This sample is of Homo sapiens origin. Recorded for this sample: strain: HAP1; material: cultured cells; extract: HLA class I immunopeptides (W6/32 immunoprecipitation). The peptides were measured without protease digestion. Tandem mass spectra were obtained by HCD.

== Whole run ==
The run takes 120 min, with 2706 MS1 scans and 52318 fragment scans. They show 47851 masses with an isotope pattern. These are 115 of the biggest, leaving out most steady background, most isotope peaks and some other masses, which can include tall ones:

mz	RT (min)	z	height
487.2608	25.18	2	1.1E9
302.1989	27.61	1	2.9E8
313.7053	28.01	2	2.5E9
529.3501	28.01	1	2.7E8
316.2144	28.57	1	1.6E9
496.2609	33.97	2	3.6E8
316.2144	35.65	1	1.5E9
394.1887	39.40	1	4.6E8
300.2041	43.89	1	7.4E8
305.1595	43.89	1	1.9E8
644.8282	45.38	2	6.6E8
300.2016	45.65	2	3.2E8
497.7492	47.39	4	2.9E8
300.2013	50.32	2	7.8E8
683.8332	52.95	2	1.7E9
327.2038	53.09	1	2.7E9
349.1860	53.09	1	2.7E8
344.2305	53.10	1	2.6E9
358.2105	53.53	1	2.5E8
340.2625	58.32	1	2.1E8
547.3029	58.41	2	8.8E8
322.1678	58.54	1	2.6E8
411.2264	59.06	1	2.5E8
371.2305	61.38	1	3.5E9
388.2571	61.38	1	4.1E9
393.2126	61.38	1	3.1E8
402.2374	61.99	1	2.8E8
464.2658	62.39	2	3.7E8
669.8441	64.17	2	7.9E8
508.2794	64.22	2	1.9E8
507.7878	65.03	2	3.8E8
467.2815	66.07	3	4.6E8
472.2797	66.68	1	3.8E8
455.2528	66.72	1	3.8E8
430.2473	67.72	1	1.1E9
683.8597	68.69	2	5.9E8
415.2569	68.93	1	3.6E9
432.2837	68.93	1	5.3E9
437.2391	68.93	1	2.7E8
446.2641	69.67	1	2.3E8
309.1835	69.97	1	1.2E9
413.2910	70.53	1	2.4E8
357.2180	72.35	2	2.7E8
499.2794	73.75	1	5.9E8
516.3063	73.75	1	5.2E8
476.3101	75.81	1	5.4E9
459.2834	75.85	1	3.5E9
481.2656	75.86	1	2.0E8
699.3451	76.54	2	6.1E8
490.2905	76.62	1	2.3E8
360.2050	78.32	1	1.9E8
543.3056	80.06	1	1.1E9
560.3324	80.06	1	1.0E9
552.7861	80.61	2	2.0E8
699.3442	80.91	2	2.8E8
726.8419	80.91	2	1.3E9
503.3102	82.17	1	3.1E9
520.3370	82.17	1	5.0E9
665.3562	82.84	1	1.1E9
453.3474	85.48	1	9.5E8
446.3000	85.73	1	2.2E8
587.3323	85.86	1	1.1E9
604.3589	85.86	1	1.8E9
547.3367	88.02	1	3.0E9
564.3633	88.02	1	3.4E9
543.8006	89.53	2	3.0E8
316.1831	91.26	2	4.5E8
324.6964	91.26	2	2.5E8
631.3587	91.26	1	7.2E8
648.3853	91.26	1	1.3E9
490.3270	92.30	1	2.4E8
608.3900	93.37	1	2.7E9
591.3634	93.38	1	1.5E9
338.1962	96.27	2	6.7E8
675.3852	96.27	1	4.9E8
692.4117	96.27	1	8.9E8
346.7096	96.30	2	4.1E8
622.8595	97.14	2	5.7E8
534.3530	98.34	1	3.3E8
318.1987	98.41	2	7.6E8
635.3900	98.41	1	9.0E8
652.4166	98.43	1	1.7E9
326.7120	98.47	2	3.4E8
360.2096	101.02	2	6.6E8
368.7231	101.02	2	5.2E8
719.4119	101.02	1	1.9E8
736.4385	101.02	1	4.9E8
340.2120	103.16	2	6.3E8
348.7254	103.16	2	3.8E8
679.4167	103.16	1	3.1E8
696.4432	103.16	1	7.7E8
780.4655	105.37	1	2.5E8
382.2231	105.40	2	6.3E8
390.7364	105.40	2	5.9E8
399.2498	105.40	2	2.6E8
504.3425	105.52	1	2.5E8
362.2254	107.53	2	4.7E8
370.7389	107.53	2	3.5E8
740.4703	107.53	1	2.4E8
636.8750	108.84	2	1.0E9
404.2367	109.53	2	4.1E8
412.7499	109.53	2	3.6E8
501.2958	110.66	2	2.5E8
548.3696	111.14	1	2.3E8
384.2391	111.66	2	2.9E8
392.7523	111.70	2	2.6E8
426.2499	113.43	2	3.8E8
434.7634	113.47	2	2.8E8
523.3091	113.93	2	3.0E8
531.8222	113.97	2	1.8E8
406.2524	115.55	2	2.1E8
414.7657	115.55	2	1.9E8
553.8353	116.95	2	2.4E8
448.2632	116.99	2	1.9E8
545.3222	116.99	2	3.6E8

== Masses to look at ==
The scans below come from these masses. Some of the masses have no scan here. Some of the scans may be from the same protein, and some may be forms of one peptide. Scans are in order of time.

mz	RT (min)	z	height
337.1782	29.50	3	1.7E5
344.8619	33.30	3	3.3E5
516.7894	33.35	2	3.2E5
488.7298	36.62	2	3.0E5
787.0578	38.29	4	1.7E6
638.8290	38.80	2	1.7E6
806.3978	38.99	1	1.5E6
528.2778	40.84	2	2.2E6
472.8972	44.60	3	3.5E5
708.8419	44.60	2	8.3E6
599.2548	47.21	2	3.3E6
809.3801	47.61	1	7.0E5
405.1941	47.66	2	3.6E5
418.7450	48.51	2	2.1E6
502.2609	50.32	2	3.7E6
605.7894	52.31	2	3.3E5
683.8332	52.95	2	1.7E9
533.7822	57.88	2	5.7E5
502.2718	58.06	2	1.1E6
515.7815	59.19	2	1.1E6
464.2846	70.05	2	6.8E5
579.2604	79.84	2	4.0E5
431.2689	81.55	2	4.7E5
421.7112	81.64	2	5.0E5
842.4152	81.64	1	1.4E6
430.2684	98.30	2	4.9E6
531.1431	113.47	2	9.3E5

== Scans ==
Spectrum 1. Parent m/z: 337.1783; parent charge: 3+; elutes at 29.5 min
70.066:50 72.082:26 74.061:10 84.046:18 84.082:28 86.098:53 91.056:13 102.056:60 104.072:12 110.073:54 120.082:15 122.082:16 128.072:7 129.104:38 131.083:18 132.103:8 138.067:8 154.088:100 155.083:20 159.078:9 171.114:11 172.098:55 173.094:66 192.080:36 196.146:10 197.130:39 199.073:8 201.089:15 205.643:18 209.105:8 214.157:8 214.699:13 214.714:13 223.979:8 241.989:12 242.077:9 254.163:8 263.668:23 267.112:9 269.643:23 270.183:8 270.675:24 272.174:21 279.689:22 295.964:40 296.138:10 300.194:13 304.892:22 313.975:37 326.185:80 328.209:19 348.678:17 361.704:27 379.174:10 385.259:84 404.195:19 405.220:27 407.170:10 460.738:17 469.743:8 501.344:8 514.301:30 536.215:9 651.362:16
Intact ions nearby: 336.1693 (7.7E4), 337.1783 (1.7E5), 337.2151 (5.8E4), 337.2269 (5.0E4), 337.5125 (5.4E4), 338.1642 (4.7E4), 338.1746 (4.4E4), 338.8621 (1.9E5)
Assignment: AESAHEPRL
Match confidence: 0.99
Other possibilities: nothing close
Peak assignments: 132.10 y1, 385.26 y3, 514.30 y4, 651.36 y5, 326.19 y5^2, 361.70 y6^2, 405.22 y7^2, 469.74 y8^2, 201.09 b2, 460.74 y8-H2O^2, 173.09 a2, 296.14 int(SAH), 70.07 immonium P, 84.05 immonium E-H2O, 86.10 immonium L/I, 102.06 immonium E, 110.07 immonium H

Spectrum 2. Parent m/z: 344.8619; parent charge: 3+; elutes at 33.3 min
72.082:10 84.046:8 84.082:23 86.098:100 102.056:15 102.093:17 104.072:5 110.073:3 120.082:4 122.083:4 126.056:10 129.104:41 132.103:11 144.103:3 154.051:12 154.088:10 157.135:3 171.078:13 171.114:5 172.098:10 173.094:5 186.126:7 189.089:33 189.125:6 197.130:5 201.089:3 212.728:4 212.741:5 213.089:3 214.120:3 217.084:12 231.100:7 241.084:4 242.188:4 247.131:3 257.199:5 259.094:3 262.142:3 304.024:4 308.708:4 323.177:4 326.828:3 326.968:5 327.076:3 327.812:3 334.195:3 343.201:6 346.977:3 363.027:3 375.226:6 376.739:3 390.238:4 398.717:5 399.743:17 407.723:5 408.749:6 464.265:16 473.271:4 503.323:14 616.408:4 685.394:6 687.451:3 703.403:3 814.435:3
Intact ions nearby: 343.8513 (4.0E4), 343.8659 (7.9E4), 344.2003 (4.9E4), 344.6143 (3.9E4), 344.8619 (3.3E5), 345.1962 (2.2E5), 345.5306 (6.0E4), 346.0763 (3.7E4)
Assignment: SEEAIKKDL
Match confidence: 0.99
Other possibilities: nothing close
Peak assignments: 132.10 y1, 247.13 y2, 375.23 y3, 503.32 y4, 616.41 y5, 308.71 y5^2, 687.45 y6, 408.75 y7^2, 473.27 y8^2, 217.08 b2, 399.74 y7-H2O^2, 464.27 y8-H2O^2, 189.09 a2, 173.09 int(EA-CO), 201.09 int(EA), 231.10 int(EE-CO), 241.08 int(EE-H2O), 242.19 int(IK), 257.20 int(KK), 259.09 int(EE), 84.05 immonium E-H2O, 84.08 immonium K-NH3, 86.10 immonium L/I, 102.06 immonium E

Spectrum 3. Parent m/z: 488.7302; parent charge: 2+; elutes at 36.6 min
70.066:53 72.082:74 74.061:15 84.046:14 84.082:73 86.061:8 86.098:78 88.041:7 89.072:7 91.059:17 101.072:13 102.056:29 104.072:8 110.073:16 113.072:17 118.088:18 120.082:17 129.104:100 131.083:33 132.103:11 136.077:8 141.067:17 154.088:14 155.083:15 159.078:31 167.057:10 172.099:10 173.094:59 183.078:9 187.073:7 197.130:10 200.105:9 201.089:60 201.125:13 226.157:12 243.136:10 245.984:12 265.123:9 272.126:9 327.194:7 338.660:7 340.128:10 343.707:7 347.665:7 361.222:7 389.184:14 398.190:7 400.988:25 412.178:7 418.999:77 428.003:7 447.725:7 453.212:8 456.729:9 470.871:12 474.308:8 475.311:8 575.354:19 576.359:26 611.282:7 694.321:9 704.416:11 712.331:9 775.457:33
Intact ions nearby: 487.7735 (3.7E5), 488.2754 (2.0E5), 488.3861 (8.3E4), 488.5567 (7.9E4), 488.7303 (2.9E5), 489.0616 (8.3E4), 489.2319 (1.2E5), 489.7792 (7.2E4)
Assignment: GTDSHITM[+15.9949]V
Match confidence: 0.80
Other possibilities: anything else - 0.20
Peak assignments: 118.09 y1, 265.12 y2, 159.08 b2, 611.28 b6, 712.33 b7, 201.13 y2-CH4SO, 141.07 b2-H2O, 694.32 b7-H2O, 347.67 b7-H2O^2, 131.08 a2, 456.73 parent-CH4SO^2, 340.13 int(DSH), 453.21 int(DSHI), 72.08 immonium V, 74.06 immonium T, 86.10 immonium L/I, 88.04 immonium D, 110.07 immonium H

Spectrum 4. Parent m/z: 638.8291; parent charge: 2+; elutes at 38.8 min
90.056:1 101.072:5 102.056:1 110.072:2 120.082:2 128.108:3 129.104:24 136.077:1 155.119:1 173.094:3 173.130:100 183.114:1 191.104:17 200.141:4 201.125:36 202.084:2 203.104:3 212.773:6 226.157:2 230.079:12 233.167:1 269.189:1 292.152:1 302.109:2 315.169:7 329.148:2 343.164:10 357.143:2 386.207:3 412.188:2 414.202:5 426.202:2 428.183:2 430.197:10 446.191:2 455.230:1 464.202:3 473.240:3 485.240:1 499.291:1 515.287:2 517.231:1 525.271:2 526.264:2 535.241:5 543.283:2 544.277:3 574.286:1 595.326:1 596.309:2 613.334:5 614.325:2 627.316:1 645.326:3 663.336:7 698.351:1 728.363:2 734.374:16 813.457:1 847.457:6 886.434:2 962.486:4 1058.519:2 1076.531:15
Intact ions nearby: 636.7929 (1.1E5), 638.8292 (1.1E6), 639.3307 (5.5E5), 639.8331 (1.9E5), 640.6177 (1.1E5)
Assignment: not identified

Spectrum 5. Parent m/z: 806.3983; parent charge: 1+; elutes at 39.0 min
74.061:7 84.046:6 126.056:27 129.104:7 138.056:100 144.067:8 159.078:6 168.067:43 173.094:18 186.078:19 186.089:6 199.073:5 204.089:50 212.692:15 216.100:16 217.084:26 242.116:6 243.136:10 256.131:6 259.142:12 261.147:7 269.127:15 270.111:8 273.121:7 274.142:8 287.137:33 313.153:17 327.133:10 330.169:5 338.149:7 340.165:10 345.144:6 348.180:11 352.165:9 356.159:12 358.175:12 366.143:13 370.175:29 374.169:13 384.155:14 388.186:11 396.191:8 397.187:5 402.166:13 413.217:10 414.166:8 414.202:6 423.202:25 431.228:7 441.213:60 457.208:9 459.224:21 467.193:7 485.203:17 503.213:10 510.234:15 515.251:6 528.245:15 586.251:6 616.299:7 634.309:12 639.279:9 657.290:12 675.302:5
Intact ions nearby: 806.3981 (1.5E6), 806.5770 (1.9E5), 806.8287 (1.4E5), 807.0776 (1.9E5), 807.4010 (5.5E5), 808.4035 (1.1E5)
Assignment: TATGGASEL
Match confidence: 0.99
Other possibilities: nothing close
Peak assignments: 261.15 y2, 348.18 y3, 634.31 y7, 173.09 b2, 274.14 b3, 388.19 b5, 459.22 b6, 675.30 b8, 243.14 y2-H2O, 330.17 y3-H2O, 515.25 y6-H2O, 616.30 y7-H2O, 313.15 b4-H2O, 370.18 b5-H2O, 441.21 b6-H2O, 528.25 b7-H2O, 657.29 b8-H2O, 74.06 a1, 431.23 a6, 186.09 int(GGA), 216.10 int(TGG), 273.12 int(GGAS), 287.14 int(ATGG), 345.14 int(GASE), 84.05 immonium E-H2O

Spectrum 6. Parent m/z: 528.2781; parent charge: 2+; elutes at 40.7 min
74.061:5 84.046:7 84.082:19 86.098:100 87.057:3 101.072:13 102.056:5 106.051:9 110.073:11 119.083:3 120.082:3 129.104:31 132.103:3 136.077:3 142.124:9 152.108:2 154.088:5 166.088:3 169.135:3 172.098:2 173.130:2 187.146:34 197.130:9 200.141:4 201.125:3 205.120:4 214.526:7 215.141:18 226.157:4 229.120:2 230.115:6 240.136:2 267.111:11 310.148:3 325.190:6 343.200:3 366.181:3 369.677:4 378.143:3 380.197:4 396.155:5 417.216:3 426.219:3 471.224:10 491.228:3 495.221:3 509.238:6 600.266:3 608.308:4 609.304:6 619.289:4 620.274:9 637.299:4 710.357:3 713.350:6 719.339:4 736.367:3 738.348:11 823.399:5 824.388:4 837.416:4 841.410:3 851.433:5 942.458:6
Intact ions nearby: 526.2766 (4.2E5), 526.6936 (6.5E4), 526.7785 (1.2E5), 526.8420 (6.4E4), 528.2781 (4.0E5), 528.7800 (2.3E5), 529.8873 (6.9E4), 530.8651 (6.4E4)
Assignment: ITQIEHEVS
Match confidence: 0.99
Other possibilities: nothing close
Peak assignments: 106.05 y1, 205.12 y2, 471.22 y4, 600.27 y5, 713.35 y6, 841.41 y7, 942.46 y8, 215.14 b2, 343.20 b3, 851.43 b7, 426.22 b7^2, 823.40 y7-H2O, 824.39 y7-NH3, 197.13 b2-H2O, 325.19 b3-H2O, 417.22 b7-H2O^2, 187.15 a2, 201.13 int(EV-CO), 229.12 int(EV), 230.12 int(TQ), 267.11 int(EH), 366.18 int(HEV), 378.14 int(EHE-H2O), 380.20 int(IEH), 396.16 int(EHE), 495.22 int(EHEV), 509.24 int(IEHE), 74.06 immonium T, 84.05 immonium E-H2O, 86.10 immonium L/I, 101.07 immonium Q, 102.06 immonium E, 110.07 immonium H

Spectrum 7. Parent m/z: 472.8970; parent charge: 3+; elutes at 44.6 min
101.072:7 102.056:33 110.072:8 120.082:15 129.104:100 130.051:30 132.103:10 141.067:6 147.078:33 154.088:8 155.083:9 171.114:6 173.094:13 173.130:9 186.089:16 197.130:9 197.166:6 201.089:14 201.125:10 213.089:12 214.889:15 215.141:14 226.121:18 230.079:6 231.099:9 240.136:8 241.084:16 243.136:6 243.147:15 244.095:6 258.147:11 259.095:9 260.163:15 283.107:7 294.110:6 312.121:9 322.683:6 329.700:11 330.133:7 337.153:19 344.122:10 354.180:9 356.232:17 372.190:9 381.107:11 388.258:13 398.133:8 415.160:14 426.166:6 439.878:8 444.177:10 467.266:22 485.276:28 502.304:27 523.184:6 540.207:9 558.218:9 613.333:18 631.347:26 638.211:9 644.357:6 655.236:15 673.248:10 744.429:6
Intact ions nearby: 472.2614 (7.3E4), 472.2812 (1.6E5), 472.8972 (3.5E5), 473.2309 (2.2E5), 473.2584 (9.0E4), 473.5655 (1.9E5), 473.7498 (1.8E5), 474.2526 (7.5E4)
Assignment: EEANNDLENKIQ
Match confidence: 0.99
Other possibilities: nothing close
Peak assignments: 147.08 y1, 260.16 y2, 388.26 y3, 502.30 y4, 631.35 y5, 744.43 y6, 259.10 b2, 330.13 b3, 444.18 b4, 558.22 b5, 673.25 b6, 130.05 y1-NH3, 243.14 y2-NH3, 485.28 y4-NH3, 613.33 y5-H2O, 241.08 b2-H2O, 312.12 b3-H2O, 426.17 b4-H2O, 540.21 b5-H2O, 655.24 b6-H2O, 102.06 a1, 231.10 a2, 344.12 int(NND), 354.18 int(ENK-H2O), 356.23 int(NKI), 372.19 int(ENK), 415.16 int(ANND), 101.07 immonium Q

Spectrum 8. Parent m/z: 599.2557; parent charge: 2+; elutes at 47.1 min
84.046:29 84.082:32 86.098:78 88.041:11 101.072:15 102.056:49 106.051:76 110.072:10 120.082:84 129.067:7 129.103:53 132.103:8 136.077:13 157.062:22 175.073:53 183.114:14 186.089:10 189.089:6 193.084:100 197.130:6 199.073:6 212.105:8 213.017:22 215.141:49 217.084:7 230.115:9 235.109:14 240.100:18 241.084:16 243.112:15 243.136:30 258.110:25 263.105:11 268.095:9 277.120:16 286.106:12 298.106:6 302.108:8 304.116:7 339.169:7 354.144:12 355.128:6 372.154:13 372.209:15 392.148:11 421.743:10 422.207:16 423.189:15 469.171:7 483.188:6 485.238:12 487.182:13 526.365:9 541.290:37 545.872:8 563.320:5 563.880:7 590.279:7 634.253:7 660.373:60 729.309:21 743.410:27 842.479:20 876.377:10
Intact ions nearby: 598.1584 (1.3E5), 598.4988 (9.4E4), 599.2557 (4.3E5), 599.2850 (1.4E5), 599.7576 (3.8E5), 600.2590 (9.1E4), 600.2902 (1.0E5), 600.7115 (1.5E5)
Assignment: LEGGQEDFESS
Match confidence: 0.95
Other possibilities: nothing close
Peak assignments: 106.05 y1, 193.08 y2, 243.14 b2, 485.24 b5, 729.31 b7, 876.38 b8, 88.04 y1-H2O, 175.07 y2-H2O, 304.12 y3-H2O, 339.17 b4-H2O, 215.14 a2, 186.09 int(GQ), 189.09 int(ES-CO), 199.07 int(ES-H2O), 217.08 int(ES), 230.12 int(QE-CO), 235.11 int(DF-CO), 240.10 int(QE-H2O), 243.11 int(GGQ), 258.11 int(QE), 263.11 int(DF), 277.12 int(FE), 372.15 int(EGGQ), 392.15 int(EDF), 84.05 immonium E-H2O, 86.10 immonium L/I, 101.07 immonium Q, 102.06 immonium E, 120.08 immonium F

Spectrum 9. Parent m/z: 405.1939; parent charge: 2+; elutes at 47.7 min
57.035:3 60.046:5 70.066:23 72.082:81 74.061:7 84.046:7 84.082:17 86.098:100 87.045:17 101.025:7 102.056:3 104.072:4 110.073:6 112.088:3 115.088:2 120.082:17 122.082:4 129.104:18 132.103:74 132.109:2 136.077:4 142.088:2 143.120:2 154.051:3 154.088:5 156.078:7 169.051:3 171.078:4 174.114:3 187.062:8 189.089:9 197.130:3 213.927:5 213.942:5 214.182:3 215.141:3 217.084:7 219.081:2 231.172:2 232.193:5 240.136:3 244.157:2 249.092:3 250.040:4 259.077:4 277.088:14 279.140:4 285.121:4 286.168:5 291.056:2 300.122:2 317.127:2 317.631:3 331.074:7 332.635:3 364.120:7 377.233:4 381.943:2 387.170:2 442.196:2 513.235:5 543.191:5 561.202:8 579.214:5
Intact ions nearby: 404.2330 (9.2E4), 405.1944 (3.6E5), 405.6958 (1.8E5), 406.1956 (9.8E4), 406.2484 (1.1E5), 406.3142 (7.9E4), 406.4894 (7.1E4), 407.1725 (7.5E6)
Assignment: M[+15.9949]ESGGTVL
Match confidence: 0.90
Other possibilities: M[+15.9949]ESSQVL - 0.05
Another sequence also explains some of the peaks.
Peak assignments for the leading candidate: 132.10 y1, 231.17 y2, 277.09 b2, 364.12 b3, 579.21 b6, 259.08 b2-H2O, 300.12 b3-CH4SO, 561.20 b6-H2O, 249.09 a2, 189.09 int(ES-CO), 217.08 int(ES), 60.05 immonium S, 72.08 immonium V, 74.06 immonium T, 84.05 immonium E-H2O, 86.10 immonium L/I, 102.06 immonium E

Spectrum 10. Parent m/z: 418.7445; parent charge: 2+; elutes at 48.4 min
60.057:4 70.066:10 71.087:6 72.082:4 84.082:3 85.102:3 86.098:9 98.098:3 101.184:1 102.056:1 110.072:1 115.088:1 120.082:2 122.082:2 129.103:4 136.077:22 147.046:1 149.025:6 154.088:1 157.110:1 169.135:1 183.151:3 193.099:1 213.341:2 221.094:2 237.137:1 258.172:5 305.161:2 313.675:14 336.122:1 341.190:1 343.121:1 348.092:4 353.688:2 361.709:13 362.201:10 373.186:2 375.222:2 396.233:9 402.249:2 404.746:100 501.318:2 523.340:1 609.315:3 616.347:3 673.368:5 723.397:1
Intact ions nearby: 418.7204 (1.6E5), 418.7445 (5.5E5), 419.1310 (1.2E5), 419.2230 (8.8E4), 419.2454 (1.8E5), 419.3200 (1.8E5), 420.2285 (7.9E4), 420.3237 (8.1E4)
Assignment: not identified

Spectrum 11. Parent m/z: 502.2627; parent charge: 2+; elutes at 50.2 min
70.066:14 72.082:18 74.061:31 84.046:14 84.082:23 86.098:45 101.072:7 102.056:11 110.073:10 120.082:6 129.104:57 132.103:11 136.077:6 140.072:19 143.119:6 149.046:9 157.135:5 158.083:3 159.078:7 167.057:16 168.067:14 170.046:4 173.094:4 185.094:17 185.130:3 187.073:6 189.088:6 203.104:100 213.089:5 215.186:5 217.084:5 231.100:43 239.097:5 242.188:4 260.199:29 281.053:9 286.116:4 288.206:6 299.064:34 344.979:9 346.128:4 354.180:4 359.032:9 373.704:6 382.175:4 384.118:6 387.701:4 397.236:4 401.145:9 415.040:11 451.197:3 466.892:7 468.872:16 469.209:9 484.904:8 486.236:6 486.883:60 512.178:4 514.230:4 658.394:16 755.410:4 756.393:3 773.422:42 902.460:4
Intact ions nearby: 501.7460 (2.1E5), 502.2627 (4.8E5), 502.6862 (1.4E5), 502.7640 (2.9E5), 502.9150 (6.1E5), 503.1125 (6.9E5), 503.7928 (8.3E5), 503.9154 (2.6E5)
Assignment: TEDGGNGIKL
Match confidence: 0.99
Other possibilities: nothing close
Peak assignments: 132.10 y1, 260.20 y2, 658.39 y7, 773.42 y8, 902.46 y9, 231.10 b2, 346.13 b3, 242.19 y2-H2O, 755.41 y8-H2O, 756.39 y8-NH3, 213.09 b2-H2O, 74.06 a1, 203.10 a2, 286.12 int(GGNG), 84.05 immonium E-H2O, 84.08 immonium K-NH3, 86.10 immonium L/I, 102.06 immonium E

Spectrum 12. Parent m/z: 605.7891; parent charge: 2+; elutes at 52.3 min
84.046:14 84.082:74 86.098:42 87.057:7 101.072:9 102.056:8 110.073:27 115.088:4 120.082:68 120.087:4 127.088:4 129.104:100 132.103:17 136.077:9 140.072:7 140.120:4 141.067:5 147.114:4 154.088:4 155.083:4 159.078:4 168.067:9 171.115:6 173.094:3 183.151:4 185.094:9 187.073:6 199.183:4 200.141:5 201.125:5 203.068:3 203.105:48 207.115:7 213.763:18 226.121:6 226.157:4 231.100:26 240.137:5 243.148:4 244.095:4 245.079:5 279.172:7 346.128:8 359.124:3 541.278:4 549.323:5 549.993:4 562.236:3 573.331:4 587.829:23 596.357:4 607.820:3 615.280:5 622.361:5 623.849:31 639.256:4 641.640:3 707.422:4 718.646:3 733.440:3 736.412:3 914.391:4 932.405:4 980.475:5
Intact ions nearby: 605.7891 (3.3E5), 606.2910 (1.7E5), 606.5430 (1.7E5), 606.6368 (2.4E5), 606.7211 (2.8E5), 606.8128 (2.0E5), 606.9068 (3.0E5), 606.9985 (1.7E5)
Assignment: TEDENKQSFL
Match confidence: 0.99
Other possibilities: nothing close
Peak assignments: 132.10 y1, 279.17 y2, 622.36 y5, 736.41 y6, 980.48 y8, 231.10 b2, 346.13 b3, 932.41 b8, 914.39 b8-H2O, 203.11 a2, 359.12 int(DEN), 84.05 immonium E-H2O, 84.08 immonium K-NH3, 86.10 immonium L/I, 87.06 immonium N, 101.07 immonium Q, 102.06 immonium E, 120.08 immonium F

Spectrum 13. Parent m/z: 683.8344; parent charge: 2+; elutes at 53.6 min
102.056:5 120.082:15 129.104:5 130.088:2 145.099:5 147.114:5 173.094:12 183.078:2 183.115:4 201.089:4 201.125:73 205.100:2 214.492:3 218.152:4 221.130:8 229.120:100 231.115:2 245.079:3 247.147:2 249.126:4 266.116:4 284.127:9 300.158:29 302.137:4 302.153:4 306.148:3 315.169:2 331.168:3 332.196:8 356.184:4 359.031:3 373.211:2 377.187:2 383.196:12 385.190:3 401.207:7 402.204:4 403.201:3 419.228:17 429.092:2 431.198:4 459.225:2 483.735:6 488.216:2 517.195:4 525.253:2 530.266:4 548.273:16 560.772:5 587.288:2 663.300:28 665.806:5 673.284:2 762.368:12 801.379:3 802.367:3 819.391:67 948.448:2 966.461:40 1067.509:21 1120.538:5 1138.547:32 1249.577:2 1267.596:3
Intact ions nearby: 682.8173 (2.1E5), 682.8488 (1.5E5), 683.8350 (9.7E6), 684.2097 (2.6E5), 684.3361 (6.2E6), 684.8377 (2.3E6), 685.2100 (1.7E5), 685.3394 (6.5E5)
Assignment: unknown

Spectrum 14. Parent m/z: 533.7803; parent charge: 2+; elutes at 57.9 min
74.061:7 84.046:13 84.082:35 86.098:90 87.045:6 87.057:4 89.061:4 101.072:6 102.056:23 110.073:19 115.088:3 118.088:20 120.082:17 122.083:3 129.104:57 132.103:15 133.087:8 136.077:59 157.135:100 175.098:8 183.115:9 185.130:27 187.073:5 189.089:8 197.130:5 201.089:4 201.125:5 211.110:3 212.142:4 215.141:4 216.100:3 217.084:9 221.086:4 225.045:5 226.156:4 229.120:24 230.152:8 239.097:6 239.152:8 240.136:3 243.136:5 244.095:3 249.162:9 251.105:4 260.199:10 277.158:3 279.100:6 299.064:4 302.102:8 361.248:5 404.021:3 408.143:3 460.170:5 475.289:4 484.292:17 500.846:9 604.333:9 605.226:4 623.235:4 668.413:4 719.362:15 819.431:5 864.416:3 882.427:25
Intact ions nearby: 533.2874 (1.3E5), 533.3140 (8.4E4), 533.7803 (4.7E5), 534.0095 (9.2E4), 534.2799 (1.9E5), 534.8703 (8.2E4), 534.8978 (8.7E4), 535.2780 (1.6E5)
Assignment: ALYDENTKL
Match confidence: 0.95
Other possibilities: nothing close
Peak assignments: 132.10 y1, 260.20 y2, 361.25 y3, 475.29 y4, 604.33 y5, 719.36 y6, 882.43 y7, 185.13 b2, 864.42 y7-H2O, 157.14 a2, 212.14 int(TK-H2O), 216.10 int(NT), 230.15 int(TK), 244.10 int(EN), 249.16 int(LY-CO), 251.11 int(YD-CO), 277.16 int(LY), 279.10 int(YD), 408.14 int(YDE), 460.17 int(DENT), 74.06 immonium T, 84.05 immonium E-H2O, 84.08 immonium K-NH3, 86.10 immonium L/I, 87.06 immonium N, 102.06 immonium E, 136.08 immonium Y

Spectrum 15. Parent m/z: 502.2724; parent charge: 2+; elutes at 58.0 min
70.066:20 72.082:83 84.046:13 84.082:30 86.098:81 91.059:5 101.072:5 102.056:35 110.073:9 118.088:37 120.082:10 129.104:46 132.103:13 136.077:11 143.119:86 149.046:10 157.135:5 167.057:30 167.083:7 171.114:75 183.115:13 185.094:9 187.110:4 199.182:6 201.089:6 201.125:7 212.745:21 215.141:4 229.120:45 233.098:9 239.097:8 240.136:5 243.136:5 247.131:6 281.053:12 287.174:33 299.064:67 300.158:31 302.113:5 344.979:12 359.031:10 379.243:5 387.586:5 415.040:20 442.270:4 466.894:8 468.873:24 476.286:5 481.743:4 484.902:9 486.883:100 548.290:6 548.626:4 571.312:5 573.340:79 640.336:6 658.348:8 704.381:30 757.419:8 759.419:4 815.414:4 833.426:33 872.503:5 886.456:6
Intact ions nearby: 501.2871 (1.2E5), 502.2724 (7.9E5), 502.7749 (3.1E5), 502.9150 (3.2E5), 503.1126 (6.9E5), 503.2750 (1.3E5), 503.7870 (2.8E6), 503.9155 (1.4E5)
Assignment: KEALESVEV
Match confidence: 0.99
Other possibilities: nothing close
Peak assignments: 118.09 y1, 247.13 y2, 442.27 b4, 571.31 b5, 658.35 b6, 757.42 b7, 886.46 b8, 229.12 y2-H2O, 240.14 b2-H2O, 640.34 b6-H2O, 72.08 immonium V, 84.05 immonium E-H2O, 84.08 immonium K-NH3, 86.10 immonium L/I, 102.06 immonium E

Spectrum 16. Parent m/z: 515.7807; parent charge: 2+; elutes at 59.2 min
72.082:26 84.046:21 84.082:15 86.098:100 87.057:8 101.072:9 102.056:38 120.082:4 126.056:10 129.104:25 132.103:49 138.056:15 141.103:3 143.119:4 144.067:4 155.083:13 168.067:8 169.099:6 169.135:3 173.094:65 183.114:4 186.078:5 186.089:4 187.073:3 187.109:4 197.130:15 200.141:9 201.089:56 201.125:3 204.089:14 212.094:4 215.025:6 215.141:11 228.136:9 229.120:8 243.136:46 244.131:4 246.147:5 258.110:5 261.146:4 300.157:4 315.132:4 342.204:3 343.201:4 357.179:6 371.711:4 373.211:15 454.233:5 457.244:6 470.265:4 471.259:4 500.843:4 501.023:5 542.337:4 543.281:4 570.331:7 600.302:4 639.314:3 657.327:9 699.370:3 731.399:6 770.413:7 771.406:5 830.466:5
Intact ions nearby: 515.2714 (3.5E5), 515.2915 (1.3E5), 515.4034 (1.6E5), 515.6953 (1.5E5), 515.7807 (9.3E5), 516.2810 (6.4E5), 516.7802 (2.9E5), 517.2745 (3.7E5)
Assignment: AEVDKNIEL
Match confidence: 0.90
Other possibilities: nothing close
Peak assignments: 132.10 y1, 261.15 y2, 731.40 y6, 830.47 y7, 201.09 b2, 300.16 b3, 543.28 b5, 657.33 b6, 770.41 b7, 243.14 y2-H2O, 470.27 y4-H2O, 639.31 b6-H2O, 173.09 a2, 200.14 int(NI-CO), 201.13 int(EV-CO), 228.14 int(NI), 229.12 int(EV), 244.13 int(DK), 343.20 int(VDK), 357.18 int(NIE), 457.24 int(VDKN), 471.26 int(DKNI), 72.08 immonium V, 84.05 immonium E-H2O, 84.08 immonium K-NH3, 86.10 immonium L/I, 87.06 immonium N, 102.06 immonium E, 771.41 b7+i

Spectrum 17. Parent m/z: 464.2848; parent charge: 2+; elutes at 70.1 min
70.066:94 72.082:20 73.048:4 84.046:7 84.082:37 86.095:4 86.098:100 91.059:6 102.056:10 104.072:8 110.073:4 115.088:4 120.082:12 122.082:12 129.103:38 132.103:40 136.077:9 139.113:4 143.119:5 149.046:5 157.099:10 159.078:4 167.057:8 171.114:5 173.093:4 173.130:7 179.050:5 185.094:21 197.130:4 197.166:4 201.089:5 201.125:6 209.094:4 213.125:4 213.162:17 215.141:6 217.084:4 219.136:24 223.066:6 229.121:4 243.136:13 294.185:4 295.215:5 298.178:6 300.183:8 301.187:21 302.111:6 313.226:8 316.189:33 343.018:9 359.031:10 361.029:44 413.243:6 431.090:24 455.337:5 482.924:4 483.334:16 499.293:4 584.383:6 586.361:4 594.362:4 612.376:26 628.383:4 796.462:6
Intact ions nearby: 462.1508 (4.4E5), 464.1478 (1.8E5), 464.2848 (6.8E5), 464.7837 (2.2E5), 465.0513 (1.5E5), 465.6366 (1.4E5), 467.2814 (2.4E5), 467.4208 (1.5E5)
Assignment: KAIGIEPSL
Match confidence: 0.90
Other possibilities: VASALGIPSL - 0.10
Another sequence also explains some of the peaks.
Peak assignments for the leading candidate: 132.10 y1, 219.14 y2, 316.19 y3, 313.23 b3, 483.33 b5, 612.38 b6, 796.46 b8, 201.13 y2-H2O, 298.18 y3-H2O, 295.22 b3-H2O, 594.36 b6-H2O, 455.34 a5, 584.38 a6, 143.12 int(IG-CO), 157.10 int(PS-CO), 171.11 int(IG), 185.09 int(PS), 215.14 int(IE-CO), 243.14 int(IE), 413.24 int(IGIE), 70.07 immonium P, 84.05 immonium E-H2O, 84.08 immonium K-NH3, 86.10 immonium L/I, 102.06 immonium E

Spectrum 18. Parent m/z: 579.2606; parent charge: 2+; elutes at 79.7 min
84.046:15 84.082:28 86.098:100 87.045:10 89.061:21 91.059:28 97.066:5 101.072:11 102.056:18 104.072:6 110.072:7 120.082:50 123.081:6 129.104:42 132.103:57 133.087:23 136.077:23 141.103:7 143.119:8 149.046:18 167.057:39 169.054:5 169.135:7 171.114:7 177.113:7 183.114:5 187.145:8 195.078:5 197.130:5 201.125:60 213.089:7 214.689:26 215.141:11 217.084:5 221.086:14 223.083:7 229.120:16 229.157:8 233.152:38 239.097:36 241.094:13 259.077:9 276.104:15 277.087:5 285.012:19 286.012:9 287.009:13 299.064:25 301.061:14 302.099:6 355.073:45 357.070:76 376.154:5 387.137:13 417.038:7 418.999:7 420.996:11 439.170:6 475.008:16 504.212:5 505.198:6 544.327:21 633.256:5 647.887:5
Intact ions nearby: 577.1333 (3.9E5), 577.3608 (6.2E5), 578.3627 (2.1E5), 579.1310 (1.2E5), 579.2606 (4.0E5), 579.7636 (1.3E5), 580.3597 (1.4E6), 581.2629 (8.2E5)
Assignment: DLEM[+15.9949]QYETL
Match confidence: 0.85
Other possibilities: anything else - 0.15
Peak assignments: 132.10 y1, 233.15 y2, 229.12 b2, 505.20 b4, 633.26 b5, 215.14 y2-H2O, 201.13 a2, 439.17 int(M[+15.9949]QY), 84.05 immonium E-H2O, 86.10 immonium L/I, 101.07 immonium Q, 102.06 immonium E, 136.08 immonium Y

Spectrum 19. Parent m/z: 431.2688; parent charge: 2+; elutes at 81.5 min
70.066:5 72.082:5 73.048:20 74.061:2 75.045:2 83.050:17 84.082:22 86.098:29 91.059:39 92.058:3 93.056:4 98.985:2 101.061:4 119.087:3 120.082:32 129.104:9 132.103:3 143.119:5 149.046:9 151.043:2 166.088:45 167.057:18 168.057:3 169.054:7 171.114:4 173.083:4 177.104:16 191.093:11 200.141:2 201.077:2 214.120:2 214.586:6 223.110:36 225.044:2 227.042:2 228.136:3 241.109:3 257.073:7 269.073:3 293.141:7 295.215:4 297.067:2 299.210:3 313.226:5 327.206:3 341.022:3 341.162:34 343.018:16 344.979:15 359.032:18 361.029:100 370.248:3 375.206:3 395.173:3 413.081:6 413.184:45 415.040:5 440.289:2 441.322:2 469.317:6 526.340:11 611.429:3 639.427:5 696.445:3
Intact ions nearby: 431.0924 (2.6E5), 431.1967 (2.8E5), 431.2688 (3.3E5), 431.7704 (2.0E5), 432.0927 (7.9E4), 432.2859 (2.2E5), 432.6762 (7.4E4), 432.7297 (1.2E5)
Assignment: KAIGVGLGF
Match confidence: 0.99
Other possibilities: nothing close
Peak assignments: 166.09 y1, 223.11 y2, 200.14 b2, 313.23 b3, 370.25 b4, 469.32 b5, 526.34 b6, 639.43 b7, 696.45 b8, 375.21 y4-H2O, 295.22 b3-H2O, 441.32 a5, 611.43 a7, 214.12 int(GVG), 228.14 int(GLG), 327.21 int(IGVG), 72.08 immonium V, 84.08 immonium K-NH3, 86.10 immonium L/I, 120.08 immonium F

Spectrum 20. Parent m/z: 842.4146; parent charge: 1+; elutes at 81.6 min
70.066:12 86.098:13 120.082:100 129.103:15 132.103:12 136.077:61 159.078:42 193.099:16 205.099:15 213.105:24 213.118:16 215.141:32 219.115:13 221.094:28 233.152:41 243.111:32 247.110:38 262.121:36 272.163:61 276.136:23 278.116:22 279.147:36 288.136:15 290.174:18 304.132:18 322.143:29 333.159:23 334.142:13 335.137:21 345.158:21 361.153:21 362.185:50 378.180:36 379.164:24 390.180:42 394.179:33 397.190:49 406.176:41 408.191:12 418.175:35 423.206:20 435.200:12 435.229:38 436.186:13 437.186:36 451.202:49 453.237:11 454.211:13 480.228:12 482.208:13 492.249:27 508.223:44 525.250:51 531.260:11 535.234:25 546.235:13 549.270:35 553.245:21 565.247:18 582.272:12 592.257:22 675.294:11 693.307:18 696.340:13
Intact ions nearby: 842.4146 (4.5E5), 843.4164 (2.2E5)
Assignment: GAFGGYGTL
Match confidence: 0.99
Other possibilities: nothing close
Peak assignments: 132.10 y1, 233.15 y2, 290.17 y3, 453.24 y4, 276.14 b3, 333.16 b4, 390.18 b5, 553.25 b6, 215.14 y2-H2O, 272.16 y3-H2O, 435.23 y4-H2O, 492.25 y5-H2O, 549.27 y6-H2O, 696.34 y7-H2O, 535.23 b6-H2O, 592.26 b7-H2O, 693.31 b8-H2O, 362.19 a5, 525.25 a6, 262.12 int(FGG), 278.12 int(GGY), 304.13 int(YGT-H2O), 322.14 int(YGT), 335.14 int(GGYG), 379.16 int(GYGT), 86.10 immonium L/I, 120.08 immonium F, 136.08 immonium Y

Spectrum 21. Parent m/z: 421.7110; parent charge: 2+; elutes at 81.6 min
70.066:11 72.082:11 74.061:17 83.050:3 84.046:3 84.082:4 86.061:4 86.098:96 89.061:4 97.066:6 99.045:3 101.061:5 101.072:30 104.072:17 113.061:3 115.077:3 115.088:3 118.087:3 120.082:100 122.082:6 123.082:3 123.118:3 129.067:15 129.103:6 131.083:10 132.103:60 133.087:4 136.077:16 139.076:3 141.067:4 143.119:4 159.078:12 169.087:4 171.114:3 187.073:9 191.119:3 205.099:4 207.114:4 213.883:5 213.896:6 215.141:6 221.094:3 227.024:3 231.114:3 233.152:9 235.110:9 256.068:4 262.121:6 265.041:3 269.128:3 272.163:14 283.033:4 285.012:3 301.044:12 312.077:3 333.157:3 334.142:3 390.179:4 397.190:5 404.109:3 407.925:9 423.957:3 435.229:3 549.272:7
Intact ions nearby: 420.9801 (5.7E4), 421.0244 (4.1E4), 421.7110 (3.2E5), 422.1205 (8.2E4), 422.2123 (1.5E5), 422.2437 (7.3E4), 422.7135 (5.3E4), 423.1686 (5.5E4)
Same neutral mass as scan 20, at another charge and at about the same time. The peaks in common include scan 20's b4, b5, y1 and y2.
Assignment: GAFGGYGTL
Match confidence: 0.99
Other possibilities: nothing close
Peak assignments: 132.10 y1, 233.15 y2, 129.07 b2, 333.16 b4, 390.18 b5, 215.14 y2-H2O, 272.16 y3-H2O, 435.23 y4-H2O, 549.27 y6-H2O, 101.07 a2, 131.08 int(GT-CO), 141.07 int(GT-H2O), 159.08 int(GT), 205.10 int(FG), 221.09 int(GY), 262.12 int(FGG), 74.06 immonium T, 86.10 immonium L/I, 120.08 immonium F, 136.08 immonium Y

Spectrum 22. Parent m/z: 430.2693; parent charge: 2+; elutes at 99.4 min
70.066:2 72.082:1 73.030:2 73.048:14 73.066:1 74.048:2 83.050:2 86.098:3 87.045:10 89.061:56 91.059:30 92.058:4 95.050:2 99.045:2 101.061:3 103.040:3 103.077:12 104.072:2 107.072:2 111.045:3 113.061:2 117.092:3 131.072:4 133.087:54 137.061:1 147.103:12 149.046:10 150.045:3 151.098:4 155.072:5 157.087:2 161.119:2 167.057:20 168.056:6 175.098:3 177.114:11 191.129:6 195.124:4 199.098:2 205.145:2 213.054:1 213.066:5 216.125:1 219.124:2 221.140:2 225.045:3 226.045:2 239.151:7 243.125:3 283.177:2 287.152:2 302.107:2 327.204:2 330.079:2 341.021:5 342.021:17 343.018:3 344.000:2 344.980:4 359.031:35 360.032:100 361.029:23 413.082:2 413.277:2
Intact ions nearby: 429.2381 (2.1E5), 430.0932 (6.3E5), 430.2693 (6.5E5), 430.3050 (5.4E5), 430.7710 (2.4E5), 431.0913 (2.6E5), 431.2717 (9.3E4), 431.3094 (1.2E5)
Assignment: no confident match

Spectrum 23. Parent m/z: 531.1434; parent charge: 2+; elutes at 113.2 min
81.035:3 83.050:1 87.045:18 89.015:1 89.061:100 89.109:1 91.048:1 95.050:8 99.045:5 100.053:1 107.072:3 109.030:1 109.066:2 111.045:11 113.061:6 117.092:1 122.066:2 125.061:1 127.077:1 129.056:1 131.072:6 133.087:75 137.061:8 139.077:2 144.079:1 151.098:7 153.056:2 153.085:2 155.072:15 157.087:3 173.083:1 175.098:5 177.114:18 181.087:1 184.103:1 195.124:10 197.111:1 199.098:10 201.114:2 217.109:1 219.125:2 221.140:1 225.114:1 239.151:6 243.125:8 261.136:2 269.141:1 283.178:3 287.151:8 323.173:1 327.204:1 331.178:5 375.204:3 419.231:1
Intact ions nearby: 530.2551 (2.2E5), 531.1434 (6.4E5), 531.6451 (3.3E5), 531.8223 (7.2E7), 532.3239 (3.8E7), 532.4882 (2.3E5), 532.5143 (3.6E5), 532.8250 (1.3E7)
Assignment: unidentified

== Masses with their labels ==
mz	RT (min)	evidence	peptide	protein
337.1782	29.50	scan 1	AESAHEPRL	AKAP12
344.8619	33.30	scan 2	SEEAIKKDL	VCL
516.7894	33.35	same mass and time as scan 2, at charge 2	SEEAIKKDL	VCL
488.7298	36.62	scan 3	GTDSHITM[+15.9949]V (uncertain)	IREB2, if the peptide is right
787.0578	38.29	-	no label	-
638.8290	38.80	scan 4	no label	-
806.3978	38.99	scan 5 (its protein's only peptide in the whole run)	TATGGASEL	FOXA1 (rests on one peptide)
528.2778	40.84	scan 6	ITQIEHEVS	KRT9 (or a close relative), a contaminant
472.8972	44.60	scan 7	EEANNDLENKIQ	KRT9 (or a close relative), a contaminant
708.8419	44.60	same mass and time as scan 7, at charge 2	EEANNDLENKIQ	KRT9 (or a close relative), a contaminant
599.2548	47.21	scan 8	LEGGQEDFESS	KRT9 (or a close relative), a contaminant
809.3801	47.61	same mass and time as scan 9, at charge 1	M[+15.9949]ESGGTVL	SUGT1
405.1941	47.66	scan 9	M[+15.9949]ESGGTVL	SUGT1
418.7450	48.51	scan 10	no label	-
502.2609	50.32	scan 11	TEDGGNGIKL	JAK1
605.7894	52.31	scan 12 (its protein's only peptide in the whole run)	TEDENKQSFL	TOR1AIP2 (rests on one peptide)
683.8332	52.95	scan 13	no label	-
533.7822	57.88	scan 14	ALYDENTKL	JAK1
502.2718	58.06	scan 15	KEALESVEV	CKAP5
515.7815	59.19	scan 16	AEVDKNIEL	TSG101
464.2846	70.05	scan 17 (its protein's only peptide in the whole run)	KAIGIEPSL	PTCD3 (rests on one peptide)
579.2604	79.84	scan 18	DLEM[+15.9949]QYETL	KRT9 (or a close relative), a contaminant
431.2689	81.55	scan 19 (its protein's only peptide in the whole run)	KAIGVGLGF	AASDHPPT (rests on one peptide)
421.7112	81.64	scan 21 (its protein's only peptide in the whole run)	GAFGGYGTL	MAGED4 (rests on one peptide)
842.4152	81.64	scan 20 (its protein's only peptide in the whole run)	GAFGGYGTL	MAGED4 (rests on one peptide)
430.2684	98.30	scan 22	no label	-
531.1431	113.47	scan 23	no label	-

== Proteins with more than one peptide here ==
- Scans 6, 7, 8 and 18: 4 peptides of Keratin, type I cytoskeletal 9 (KRT9, P35527), a common contaminant. These scans cover residues 175-186, 273-281, 349-357 and 458-468 of its 623 residues.
- Scans 11 and 14: 2 peptides of Tyrosine-protein kinase JAK1 (JAK1, P23458). These scans cover residues 79-87 and 945-954 of its 1154 residues.